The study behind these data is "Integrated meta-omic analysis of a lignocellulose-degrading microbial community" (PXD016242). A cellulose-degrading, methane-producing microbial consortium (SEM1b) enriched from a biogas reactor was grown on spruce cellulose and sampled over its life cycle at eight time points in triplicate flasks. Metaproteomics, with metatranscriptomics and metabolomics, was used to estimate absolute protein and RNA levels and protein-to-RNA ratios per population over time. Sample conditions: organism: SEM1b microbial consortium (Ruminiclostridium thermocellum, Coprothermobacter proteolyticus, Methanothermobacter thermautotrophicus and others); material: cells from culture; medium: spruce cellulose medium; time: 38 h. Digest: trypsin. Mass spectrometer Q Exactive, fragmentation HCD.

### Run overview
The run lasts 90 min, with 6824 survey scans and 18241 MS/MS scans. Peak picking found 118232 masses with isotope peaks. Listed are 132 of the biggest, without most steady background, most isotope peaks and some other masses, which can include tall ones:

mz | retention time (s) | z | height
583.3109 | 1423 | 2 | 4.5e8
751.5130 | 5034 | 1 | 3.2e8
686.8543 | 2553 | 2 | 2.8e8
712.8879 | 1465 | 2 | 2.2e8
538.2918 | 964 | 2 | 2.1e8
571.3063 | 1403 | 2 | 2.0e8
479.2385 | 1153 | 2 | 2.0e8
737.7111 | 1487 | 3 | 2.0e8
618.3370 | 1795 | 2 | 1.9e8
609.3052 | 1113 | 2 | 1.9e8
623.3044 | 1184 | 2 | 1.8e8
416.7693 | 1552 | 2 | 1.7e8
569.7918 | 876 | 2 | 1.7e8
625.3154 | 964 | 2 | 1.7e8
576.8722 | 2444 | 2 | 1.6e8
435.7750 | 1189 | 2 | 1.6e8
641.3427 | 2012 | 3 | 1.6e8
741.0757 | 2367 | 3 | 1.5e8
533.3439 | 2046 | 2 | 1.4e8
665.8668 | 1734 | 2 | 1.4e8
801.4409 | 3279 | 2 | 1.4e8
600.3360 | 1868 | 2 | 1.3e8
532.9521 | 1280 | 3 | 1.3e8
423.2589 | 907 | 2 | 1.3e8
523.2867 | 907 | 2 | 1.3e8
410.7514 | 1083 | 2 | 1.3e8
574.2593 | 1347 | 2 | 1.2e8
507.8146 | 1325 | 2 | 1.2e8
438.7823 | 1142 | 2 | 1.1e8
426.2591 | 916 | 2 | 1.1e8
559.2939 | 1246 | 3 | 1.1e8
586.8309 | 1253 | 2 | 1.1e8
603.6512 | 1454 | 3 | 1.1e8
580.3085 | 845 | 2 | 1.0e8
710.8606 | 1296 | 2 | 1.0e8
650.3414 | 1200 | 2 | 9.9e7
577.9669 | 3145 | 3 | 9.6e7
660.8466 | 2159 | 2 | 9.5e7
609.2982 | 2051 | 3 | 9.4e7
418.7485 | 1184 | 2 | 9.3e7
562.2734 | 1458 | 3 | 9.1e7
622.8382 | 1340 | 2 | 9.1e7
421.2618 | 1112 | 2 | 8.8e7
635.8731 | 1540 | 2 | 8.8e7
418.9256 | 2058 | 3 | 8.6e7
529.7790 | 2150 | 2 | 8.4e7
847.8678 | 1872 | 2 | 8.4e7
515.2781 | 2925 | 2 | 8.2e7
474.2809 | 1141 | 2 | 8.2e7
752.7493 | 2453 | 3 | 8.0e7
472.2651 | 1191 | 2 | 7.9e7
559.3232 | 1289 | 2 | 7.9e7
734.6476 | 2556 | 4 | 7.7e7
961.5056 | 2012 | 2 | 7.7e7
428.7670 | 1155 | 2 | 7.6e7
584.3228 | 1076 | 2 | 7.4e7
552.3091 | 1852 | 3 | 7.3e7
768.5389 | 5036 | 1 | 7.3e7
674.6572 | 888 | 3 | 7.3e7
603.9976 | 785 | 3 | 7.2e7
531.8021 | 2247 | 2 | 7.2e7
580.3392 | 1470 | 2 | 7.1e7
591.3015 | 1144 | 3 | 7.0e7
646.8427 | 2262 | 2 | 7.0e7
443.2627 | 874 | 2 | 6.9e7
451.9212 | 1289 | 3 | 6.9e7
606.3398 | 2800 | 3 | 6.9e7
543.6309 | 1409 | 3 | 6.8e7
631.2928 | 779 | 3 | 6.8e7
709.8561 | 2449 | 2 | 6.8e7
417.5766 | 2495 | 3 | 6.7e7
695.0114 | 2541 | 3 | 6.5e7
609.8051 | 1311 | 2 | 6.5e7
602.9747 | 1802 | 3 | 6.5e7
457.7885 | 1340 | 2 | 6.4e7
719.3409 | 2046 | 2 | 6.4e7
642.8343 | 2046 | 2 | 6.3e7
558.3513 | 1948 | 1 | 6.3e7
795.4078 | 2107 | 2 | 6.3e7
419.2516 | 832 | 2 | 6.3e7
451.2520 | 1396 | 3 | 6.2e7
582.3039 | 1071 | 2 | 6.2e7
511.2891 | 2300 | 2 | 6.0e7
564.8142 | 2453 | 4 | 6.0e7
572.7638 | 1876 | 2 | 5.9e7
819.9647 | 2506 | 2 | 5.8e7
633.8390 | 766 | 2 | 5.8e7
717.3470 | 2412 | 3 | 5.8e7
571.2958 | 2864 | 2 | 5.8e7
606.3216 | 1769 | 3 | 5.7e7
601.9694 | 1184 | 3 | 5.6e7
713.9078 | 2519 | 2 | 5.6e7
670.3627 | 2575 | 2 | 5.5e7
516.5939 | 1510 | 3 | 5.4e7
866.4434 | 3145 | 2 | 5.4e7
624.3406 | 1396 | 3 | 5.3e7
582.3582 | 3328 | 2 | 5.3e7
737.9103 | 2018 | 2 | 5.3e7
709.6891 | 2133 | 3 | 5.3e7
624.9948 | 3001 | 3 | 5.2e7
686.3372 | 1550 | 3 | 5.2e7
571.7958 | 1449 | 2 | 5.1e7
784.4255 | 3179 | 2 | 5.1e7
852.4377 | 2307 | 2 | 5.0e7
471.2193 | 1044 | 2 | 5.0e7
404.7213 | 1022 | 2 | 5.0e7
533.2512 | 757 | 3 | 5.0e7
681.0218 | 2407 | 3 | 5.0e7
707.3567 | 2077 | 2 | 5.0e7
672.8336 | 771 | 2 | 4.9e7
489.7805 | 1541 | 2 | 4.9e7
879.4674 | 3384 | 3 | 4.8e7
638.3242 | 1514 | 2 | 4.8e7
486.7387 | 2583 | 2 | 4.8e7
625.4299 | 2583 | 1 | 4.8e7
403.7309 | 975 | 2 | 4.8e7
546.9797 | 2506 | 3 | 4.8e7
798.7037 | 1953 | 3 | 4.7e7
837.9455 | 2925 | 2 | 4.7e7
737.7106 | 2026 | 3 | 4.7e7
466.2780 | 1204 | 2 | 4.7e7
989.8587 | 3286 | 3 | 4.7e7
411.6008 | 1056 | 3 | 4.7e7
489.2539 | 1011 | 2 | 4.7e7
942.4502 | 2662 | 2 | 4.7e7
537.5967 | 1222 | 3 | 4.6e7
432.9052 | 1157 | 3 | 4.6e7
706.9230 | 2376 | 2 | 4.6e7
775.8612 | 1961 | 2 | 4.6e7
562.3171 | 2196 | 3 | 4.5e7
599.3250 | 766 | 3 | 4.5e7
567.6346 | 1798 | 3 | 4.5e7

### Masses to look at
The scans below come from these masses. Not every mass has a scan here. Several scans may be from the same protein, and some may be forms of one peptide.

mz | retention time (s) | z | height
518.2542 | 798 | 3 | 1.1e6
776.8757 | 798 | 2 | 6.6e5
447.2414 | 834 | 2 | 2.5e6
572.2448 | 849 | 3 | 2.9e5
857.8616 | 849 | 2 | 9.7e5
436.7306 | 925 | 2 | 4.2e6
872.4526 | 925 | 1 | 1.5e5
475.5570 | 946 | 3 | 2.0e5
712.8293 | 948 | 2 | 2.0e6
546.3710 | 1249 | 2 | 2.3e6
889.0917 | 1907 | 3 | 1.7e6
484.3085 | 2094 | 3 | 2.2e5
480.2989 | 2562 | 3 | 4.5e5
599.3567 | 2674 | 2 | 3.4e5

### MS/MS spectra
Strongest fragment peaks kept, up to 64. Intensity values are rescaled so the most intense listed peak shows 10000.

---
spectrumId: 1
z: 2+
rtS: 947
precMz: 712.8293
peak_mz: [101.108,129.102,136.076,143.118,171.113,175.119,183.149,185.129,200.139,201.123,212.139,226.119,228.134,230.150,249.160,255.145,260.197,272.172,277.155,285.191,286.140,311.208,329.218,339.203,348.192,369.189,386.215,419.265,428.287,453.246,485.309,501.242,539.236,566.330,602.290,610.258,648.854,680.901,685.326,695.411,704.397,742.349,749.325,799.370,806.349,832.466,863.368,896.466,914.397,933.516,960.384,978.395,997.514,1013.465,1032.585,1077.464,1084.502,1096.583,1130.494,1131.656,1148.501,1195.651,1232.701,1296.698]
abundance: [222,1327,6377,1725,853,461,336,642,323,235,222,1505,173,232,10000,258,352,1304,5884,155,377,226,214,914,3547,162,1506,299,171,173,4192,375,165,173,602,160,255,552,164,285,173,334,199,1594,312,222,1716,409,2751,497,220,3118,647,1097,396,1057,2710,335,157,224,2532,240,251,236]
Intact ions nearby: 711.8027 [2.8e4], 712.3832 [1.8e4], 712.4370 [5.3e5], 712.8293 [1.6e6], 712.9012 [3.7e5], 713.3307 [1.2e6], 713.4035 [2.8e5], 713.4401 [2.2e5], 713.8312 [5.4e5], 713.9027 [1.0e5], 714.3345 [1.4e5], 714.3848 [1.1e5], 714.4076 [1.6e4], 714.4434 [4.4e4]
Best hit: YIAVDGGM[+15.9949]TDNPR (99%)
Protein: Diaminopimelate decarboxylase (lysA, A3DD89, Acetivibrio thermocellus)
Ion assignments: 249.16 is a2; 136.08 is Y immonium; 277.16 is b2; 348.19 is b3; 978.40 is y9; 914.40 is y9-CH4SO; 1084.50 is y11-CH4SO; 1148.50 is y11; 143.12 is internal AV-CO; 863.37 is y8; 799.37 is y8-CH4SO; 386.22 is y3; 272.17 is y2; 1013.47 is y10-CH4SO; 1077.46 is y10; 171.11 is internal AV; 185.13 is internal IA; 602.29 is y5; 175.12 is y1; 286.14 is internal AVD; 501.24 is y4; 742.35 is y7-CH4SO; 806.35 is y7; 255.15 is y2-NH3; 960.38 is y9-H2O; 749.33 is y6; 539.24 is y10++; 685.33 is y6-CH4SO; 369.19 is y3-NH3; 1130.49 is y11-H2O
Likely co-fragmented peptide: KTVVTGIEM[+15.9949]FRK (2+, m/z 712.90): 230.15 is b2; 329.22 is b3; 428.29 is b4; 896.47 is y7; 997.51 is y8; 1096.58 is y9; 1195.65 is y10; 1296.70 is y11

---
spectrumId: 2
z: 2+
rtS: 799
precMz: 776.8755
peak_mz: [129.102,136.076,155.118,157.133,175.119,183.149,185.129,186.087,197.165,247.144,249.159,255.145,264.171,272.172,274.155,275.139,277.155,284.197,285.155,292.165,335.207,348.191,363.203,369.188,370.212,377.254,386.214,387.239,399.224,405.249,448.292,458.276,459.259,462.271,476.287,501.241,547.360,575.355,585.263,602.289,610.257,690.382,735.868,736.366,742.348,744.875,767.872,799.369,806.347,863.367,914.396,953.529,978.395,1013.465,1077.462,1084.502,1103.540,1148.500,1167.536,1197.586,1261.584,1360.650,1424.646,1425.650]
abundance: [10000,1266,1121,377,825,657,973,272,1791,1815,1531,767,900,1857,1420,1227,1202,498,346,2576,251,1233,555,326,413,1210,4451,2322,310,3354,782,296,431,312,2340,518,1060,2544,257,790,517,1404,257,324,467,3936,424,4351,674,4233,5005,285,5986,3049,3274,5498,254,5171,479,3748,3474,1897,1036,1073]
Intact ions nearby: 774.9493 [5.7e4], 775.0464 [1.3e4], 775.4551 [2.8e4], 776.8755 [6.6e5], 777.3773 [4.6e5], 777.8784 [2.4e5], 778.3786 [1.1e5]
Relative to scan 1, this peptide measures about 128.09 Da heavier. Shared peaks include that scan's y3, y4, y5, y7, y8, y9, y10 and y11. Moved by the same mass: that scan's b2 to 405.25 (b3 here), b3 to 476.29 (b4 here).
Best hit: KYIAVDGGM[+15.9949]TDNPR (99%)
Protein: Diaminopimelate decarboxylase (lysA, A3DD89, Acetivibrio thermocellus)
Ion assignments: 978.40 is y9; 1084.50 is y11-CH4SO; 1148.50 is y11; 914.40 is y9-CH4SO; 386.21 is y3; 799.37 is y8-CH4SO; 863.37 is y8; 744.88 is precursor-CH4SO++; 1197.59 is y12-CH4SO; 1261.58 is y12; 405.25 is b3; 1077.46 is y10; 1013.47 is y10-CH4SO; 292.17 is b2; 575.36 is b5; 476.29 is b4; 387.24 is b3-H2O; 1360.65 is y13-CH4SO; 272.17 is y2; 249.16 is internal YI-CO; 274.16 is b2-H2O; 690.38 is b6; 136.08 is Y immonium; 348.19 is internal YIA; 275.14 is b2-NH3; 377.25 is a3; 277.16 is internal YI; 1425.65 is y13 iso1; 547.36 is a5; 1424.65 is y13; 185.13 is internal IA; 264.17 is a2; 175.12 is y1; 602.29 is y5; 448.29 is a4; 255.15 is y2-NH3; 806.35 is y7; 501.24 is y4; 284.20 is internal IAV; 1167.54 is b11; 742.35 is y7-CH4SO; 459.26 is b4-NH3; 767.87 is precursor-H2O++; 157.13 is internal IA-CO; 369.19 is y3-NH3; 399.22 is internal IAVD; 458.28 is b4-H2O; 585.26 is y5-NH3; 1103.54 is b11-CH4SO

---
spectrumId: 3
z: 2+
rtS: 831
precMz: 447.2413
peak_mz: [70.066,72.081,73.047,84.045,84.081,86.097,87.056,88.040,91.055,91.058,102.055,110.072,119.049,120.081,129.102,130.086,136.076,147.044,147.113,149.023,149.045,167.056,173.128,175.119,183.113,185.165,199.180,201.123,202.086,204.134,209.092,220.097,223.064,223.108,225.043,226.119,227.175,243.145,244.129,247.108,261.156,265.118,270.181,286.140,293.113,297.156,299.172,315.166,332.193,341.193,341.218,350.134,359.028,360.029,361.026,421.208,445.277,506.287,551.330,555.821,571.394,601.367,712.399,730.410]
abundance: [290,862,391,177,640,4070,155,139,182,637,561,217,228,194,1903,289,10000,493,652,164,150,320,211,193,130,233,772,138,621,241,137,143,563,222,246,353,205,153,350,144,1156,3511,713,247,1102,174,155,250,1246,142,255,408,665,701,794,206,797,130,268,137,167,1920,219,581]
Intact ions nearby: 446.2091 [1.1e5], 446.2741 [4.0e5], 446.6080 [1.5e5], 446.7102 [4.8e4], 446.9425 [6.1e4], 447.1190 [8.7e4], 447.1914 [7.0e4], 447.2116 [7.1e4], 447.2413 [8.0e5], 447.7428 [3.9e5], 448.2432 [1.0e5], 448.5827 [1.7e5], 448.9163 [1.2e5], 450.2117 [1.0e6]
Best hit: YEGVIANK (99%)
Protein: Diaminopimelate decarboxylase (lysA, A3DD89, Acetivibrio thermocellus)
Ion assignments: 136.08 is Y immonium; 86.10 is L/I immonium; 265.12 is a2; 601.37 is y6; 129.10 is y1-H2O; 332.19 is y3; 261.16 is y2; 293.11 is b2; 72.08 is V immonium; 445.28 is y4; 270.18 is internal GVI; 147.11 is y1; 84.08 is K-NH3 immonium; 730.41 is y7; 102.06 is E immonium; 350.13 is b3; 244.13 is y2-NH3; 130.09 is y1-NH3; 341.22 is internal GVIA; 315.17 is y3-NH3; 286.14 is internal EGV; 712.40 is y7-H2O; 84.05 is E-H2O immonium; 87.06 is N immonium; 299.17 is internal IAN; 243.15 is y2-H2O

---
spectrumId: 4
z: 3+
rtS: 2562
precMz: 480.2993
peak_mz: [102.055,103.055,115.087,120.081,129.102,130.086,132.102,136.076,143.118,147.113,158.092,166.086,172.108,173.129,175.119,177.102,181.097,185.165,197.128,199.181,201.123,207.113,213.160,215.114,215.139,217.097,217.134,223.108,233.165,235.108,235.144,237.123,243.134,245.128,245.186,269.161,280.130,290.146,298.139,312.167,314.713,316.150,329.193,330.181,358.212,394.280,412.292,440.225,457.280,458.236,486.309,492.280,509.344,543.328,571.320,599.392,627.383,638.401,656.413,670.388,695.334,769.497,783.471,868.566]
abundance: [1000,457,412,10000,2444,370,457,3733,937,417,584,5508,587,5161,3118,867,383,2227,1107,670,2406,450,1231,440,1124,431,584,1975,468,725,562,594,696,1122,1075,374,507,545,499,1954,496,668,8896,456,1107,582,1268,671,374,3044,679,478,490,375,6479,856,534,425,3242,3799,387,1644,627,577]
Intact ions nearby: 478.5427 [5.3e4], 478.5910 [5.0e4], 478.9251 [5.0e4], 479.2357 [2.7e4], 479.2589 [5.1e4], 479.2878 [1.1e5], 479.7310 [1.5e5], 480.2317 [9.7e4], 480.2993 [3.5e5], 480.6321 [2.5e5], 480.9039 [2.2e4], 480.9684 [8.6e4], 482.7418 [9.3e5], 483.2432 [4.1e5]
Best hit: GIKLPFIVIEPGR (99%)
Protein: Diaminopimelate decarboxylase (lysA, A3DD89, Acetivibrio thermocellus)
Ion assignments: 120.08 is F immonium; 329.19 is y3; 571.32 is y5; 670.39 is y6; 656.41 is b6; 175.12 is y1; 458.24 is y4; 185.17 is internal IV-CO; 312.17 is y3-NH3; 769.50 is b7; 412.29 is b4; 213.16 is internal IV; 215.14 is internal IE-CO; 245.13 is internal PF; 358.21 is internal LPF; 102.06 is E immonium; 143.12 is a2; 243.13 is internal IE; 486.31 is internal KLPF; 440.23 is y4-H2O; 783.47 is y7; 217.13 is internal PF-CO; 158.09 is y1-NH3; 394.28 is b4-H2O; 868.57 is b8; 509.34 is b5; 215.11 is y2-NH3; 638.40 is b6-H2O; 457.28 is internal PFIV

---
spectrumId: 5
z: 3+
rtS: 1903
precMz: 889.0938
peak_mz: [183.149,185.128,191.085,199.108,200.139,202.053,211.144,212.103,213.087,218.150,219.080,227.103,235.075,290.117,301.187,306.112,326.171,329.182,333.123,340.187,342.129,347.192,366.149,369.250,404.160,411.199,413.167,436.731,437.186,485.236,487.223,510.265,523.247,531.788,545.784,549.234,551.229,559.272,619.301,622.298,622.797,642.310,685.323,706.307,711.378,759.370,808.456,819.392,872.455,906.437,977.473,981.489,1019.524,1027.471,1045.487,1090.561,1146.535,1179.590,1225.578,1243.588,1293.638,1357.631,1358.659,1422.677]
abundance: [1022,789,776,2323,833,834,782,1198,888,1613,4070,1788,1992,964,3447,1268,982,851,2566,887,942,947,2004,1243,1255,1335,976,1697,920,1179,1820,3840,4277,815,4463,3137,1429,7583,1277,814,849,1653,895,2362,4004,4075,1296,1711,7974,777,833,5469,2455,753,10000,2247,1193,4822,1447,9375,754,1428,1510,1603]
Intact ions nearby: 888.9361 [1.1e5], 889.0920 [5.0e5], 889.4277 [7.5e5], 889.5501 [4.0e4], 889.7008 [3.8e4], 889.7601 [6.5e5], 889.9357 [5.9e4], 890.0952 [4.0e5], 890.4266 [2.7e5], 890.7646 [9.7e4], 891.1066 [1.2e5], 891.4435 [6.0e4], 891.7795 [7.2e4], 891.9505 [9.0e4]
Best hit: not identified

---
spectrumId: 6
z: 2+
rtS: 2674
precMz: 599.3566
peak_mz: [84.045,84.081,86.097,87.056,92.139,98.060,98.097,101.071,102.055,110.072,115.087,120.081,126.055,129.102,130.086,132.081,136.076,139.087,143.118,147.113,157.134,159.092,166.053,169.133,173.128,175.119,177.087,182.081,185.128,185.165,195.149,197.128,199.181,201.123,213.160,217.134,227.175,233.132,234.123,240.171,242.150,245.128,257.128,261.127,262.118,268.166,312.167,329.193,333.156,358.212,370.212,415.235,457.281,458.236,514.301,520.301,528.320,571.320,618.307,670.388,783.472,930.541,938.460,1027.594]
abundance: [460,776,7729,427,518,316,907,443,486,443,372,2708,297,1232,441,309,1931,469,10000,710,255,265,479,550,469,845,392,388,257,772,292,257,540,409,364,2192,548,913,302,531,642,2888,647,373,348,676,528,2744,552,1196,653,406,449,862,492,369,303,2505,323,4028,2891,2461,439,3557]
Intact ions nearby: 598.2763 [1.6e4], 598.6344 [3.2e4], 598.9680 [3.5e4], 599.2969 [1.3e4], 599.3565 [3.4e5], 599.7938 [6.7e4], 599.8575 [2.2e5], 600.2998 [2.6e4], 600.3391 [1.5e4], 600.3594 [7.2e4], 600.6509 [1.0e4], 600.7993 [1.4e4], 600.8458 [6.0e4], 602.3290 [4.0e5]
Against scan 4, this peptide measures about 241.18 Da lighter. Shared peaks include that scan's y1, y3, y4, y5, y6 and y7. Moved by the same mass: that scan's b5 to 268.17 (b2 here), b6 to 415.24 (b3 here), b7 to 528.32 (b4 here).
Best hit: [+57.0215]-LPFIVIEPGR (85%)
Protein: Diaminopimelate decarboxylase (lysA, A3DD89, Acetivibrio thermocellus)
Ion assignments: 143.12 is a1; 86.10 is L/I immonium; 670.39 is y6; 1027.59 is y9; 783.47 is y7; 245.13 is internal PF; 329.19 is y3; 120.08 is F immonium; 571.32 is y5; 930.54 is y8; 217.13 is internal PF-CO; 358.21 is internal PFI; 458.24 is y4; 175.12 is y1; 185.17 is internal IV-CO; 268.17 is b2; 240.17 is a2; 312.17 is y3-NH3; 514.30 is y9++; 102.06 is E immonium; 84.05 is E-H2O immonium; 457.28 is internal PFIV; 415.24 is b3; 213.16 is internal IV; 528.32 is b4

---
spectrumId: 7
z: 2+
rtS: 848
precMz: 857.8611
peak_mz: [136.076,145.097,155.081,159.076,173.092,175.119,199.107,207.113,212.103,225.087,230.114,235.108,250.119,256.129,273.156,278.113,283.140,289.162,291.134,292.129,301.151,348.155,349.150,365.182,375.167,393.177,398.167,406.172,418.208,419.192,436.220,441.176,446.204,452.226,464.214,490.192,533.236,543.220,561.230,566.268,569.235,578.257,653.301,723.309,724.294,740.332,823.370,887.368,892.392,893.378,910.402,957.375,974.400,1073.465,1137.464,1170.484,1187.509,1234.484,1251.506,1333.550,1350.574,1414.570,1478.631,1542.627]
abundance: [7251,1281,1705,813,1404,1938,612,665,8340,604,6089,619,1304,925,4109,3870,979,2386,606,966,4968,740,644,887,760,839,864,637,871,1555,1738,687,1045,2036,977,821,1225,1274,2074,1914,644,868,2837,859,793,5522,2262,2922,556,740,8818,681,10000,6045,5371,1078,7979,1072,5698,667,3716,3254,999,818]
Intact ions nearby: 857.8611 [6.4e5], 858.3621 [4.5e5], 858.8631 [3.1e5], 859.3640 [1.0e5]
Best hit: ATGAYNYSM[+15.9949]SSNYNR (99%)
Protein: Diaminopimelate decarboxylase (lysA, A3DD89, Acetivibrio thermocellus)
Ion assignments: 974.40 is y8; 910.40 is y8-CH4SO; 212.10 is b3-H2O; 1187.51 is y10-CH4SO; 136.08 is Y immonium; 230.11 is b3; 1073.47 is y9-CH4SO; 1251.51 is y10; 740.33 is y6; 1137.46 is y9; 301.15 is b4; 273.16 is a4; 278.11 is internal YN; 1350.57 is y11-CH4SO; 1414.57 is y11; 887.37 is y7; 653.30 is y5; 289.16 is y2; 823.37 is y7-CH4SO; 561.23 is b6-NH3; 452.23 is y3; 175.12 is y1; 566.27 is y4; 436.22 is a5; 155.08 is b2-H2O; 173.09 is b2; 250.12 is internal YN-CO; 145.10 is a2; 1234.48 is y10-NH3; 446.20 is b5-H2O; 1478.63 is y13-CH4SO; 283.14 is b4-H2O; 464.21 is b5; 292.13 is internal GAY; 578.26 is b6; 723.31 is b7-H2O; 393.18 is internal TGAY; 1542.63 is y13; 159.08 is internal TG; 724.29 is b7-NH3; 441.18 is internal YNY; 957.38 is b9-H2O; 207.11 is internal AY-CO; 349.15 is internal AYN; 569.24 is y9++; 406.17 is internal GAYN; 235.11 is internal AY

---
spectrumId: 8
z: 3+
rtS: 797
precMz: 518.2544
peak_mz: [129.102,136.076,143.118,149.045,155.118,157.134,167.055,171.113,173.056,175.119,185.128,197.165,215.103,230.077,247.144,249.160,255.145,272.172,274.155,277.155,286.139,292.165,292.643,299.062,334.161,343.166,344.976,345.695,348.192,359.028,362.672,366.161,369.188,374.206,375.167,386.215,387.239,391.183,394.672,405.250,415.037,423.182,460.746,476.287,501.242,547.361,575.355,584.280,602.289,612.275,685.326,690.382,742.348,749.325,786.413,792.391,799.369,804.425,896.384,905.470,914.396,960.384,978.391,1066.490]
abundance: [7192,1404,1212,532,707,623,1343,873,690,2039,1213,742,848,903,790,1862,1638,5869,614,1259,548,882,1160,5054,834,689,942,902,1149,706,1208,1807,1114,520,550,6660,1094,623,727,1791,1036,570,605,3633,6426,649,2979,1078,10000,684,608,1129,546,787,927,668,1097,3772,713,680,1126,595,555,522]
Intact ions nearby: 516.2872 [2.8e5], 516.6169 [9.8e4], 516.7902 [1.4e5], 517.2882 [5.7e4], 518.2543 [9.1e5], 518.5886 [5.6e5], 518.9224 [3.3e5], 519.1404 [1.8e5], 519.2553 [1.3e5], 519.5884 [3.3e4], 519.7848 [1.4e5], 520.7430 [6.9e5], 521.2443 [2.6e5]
The same neutral mass as scan 2, in a different charge state and at about the same time. Recurring here: scan 2's b5, b6, y1, y2, y3, y4, y5 and y9.
Best hit: KYIAVDGGM[+15.9949]TDNPR (99%)
Protein: Diaminopimelate decarboxylase (lysA, A3DD89, Acetivibrio thermocellus)
Ion assignments: 602.29 is y5; 386.22 is y3; 501.24 is y4; 272.17 is y2; 804.43 is b8; 476.29 is b4; 575.36 is b5; 175.12 is y1; 249.16 is internal YI-CO; 366.16 is y6-H2O++; 405.25 is b3; 255.15 is y2-NH3; 136.08 is Y immonium; 277.16 is internal YI; 185.13 is internal IA; 143.12 is internal AV-CO; 292.64 is y5-H2O++; 348.19 is internal YIA; 690.38 is b6; 914.40 is y9-CH4SO; 369.19 is y3-NH3; 799.37 is y8-CH4SO; 387.24 is b3-H2O; 786.41 is b8-H2O; 230.08 is internal DN; 345.70 is b6++; 292.17 is b2; 171.11 is internal AV; 215.10 is internal VD; 749.33 is y6; 394.67 is y7-H2O++; 173.06 is internal DG; 343.17 is y6-CH4SO++; 547.36 is a5; 157.13 is internal IA-CO; 274.16 is b2-H2O; 685.33 is y6-CH4SO; 960.38 is y9-H2O; 423.18 is y8-H2O++; 978.39 is y9; 375.17 is y6++; 286.14 is internal AVD; 742.35 is y7-CH4SO; 374.21 is b7++

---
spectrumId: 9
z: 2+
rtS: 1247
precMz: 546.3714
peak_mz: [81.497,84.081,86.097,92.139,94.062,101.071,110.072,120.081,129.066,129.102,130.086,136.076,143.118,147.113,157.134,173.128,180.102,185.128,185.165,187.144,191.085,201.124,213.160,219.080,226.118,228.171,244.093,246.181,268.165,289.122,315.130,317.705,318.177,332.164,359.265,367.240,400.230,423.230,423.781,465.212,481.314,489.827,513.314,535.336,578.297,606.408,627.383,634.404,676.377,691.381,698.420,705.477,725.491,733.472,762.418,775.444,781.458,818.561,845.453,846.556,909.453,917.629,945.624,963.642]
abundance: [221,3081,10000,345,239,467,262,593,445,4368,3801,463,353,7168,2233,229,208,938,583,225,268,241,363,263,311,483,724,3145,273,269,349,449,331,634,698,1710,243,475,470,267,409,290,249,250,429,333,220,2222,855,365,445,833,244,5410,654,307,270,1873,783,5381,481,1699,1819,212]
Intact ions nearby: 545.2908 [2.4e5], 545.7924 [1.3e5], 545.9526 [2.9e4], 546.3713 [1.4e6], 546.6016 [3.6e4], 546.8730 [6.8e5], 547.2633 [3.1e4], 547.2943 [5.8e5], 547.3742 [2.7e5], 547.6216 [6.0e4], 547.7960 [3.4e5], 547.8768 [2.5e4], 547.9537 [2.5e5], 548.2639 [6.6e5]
Best hit: IPRPAVVLVK (99%)
Protein: Diaminopimelate decarboxylase (lysA, A3DD89, Acetivibrio thermocellus)
Ion assignments: 86.10 is L/I immonium; 147.11 is y1; 733.47 is b7; 846.56 is b8; 129.10 is y1-H2O; 130.09 is y1-NH3; 246.18 is y2; 84.08 is K-NH3 immonium; 634.40 is b6; 818.56 is a8; 945.62 is b9; 917.63 is a9; 705.48 is a7; 359.27 is y3; 185.17 is internal VL-CO; 228.17 is y2-H2O; 423.78 is b8++; 317.71 is b6++; 481.31 is y9-NH3++; 213.16 is internal VL; 606.41 is a6; 489.83 is y9++; 268.17 is internal PAV; 535.34 is b5; 725.49 is y7

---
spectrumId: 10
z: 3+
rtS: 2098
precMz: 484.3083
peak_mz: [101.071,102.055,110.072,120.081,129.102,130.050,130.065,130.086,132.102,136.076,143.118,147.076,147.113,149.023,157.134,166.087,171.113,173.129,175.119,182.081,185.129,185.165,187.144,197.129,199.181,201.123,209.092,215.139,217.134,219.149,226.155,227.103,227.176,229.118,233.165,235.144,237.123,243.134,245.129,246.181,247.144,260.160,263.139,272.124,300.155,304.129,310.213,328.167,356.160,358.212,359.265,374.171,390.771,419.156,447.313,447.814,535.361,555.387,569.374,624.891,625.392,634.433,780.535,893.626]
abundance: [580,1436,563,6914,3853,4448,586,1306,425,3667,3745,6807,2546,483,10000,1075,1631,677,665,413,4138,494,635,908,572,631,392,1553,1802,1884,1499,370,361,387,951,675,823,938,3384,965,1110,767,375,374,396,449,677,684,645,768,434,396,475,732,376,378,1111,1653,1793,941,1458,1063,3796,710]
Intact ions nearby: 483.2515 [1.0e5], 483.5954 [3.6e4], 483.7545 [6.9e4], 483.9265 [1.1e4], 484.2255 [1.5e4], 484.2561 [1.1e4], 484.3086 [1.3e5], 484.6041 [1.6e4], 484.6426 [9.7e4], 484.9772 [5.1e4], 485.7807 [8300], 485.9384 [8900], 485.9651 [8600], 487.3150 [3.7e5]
Best hit: ALEPFLPKPVLVK (99%)
Protein: Probable glycine dehydrogenase (decarboxylating) subunit 2 (gcvPB, B5Y9D3, Coprothermobacter proteolyticus)
Ion assignments: 157.13 is a2; 120.08 is F immonium; 185.13 is b2; 129.10 is y1-H2O; 780.54 is y7; 147.11 is y1; 569.37 is y10++; 555.39 is y5; 102.06 is E immonium; 130.09 is y1-NH3; 535.36 is internal PKPVL; 634.43 is internal PKPVLV; 246.18 is y2; 624.89 is y11-H2O++; 358.21 is internal PFL; 893.63 is y8; 310.21 is internal PVL; 356.16 is internal EPF-H2O; 390.77 is y7++; 359.27 is y3; 374.17 is internal EPF; 447.81 is y8++ iso1; 447.31 is y8++

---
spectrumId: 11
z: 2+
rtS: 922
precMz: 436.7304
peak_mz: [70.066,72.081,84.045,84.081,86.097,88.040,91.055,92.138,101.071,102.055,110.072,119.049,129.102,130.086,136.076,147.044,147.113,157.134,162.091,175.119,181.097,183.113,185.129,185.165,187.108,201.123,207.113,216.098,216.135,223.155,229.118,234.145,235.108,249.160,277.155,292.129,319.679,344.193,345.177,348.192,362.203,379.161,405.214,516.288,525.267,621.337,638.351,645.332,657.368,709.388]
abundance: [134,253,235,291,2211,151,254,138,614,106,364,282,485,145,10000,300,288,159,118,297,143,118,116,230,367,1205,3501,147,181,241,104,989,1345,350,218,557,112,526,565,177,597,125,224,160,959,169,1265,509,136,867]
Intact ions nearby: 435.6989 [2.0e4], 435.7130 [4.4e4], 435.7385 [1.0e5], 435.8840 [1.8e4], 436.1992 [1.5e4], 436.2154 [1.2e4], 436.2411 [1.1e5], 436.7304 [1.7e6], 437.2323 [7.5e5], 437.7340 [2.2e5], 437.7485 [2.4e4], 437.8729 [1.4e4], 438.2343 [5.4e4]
Best hit: YALYQSK (99%)
Protein: Diaminopimelate decarboxylase (lysA, A3DD89, Acetivibrio thermocellus)
Ion assignments: 136.08 is Y immonium; 207.11 is a2; 86.10 is L/I immonium; 235.11 is b2; 638.35 is y5; 234.15 is y2; 525.27 is y4; 709.39 is y6; 101.07 is Q immonium; 362.20 is y3; 345.18 is y3-NH3; 292.13 is internal YQ; 344.19 is y3-H2O; 129.10 is y1-H2O; 249.16 is internal LY-CO; 84.08 is K-NH3 immonium; 147.11 is y1; 84.05 is Q-NH3 immonium; 405.21 is internal LYQ; 277.16 is internal LY; 216.14 is y2-H2O; 348.19 is b3; 157.13 is internal AL-CO; 216.10 is internal QS; 130.09 is y1-NH3; 379.16 is internal YQS; 185.13 is internal AL; 319.68 is y5++

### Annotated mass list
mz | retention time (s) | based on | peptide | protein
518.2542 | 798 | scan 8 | KYIAVDGGM[+15.9949]TDNPR | lysA
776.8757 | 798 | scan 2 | KYIAVDGGM[+15.9949]TDNPR | lysA
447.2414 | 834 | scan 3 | YEGVIANK | lysA
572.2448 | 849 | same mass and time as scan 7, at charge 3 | ATGAYNYSM[+15.9949]SSNYNR | lysA
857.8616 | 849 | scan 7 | ATGAYNYSM[+15.9949]SSNYNR | lysA
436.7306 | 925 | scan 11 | YALYQSK | lysA
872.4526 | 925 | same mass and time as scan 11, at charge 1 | YALYQSK | lysA
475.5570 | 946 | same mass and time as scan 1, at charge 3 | YIAVDGGM[+15.9949]TDNPR | lysA
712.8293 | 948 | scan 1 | YIAVDGGM[+15.9949]TDNPR | lysA
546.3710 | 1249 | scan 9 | IPRPAVVLVK | lysA
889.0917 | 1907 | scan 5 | unknown | -
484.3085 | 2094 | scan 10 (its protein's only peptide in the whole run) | ALEPFLPKPVLVK | gcvPB (rests on one peptide)
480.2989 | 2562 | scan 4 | GIKLPFIVIEPGR | lysA
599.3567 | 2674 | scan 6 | [+57.0215]-LPFIVIEPGR | lysA

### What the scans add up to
- Scans 1, 2, 3, 4, 6, 7, 8, 9 and 11: 8 peptides of Diaminopimelate decarboxylase (lysA, A3DD89, Acetivibrio thermocellus). These scans cover residues 282-294, 318-346 and 387-411 of its 437 residues.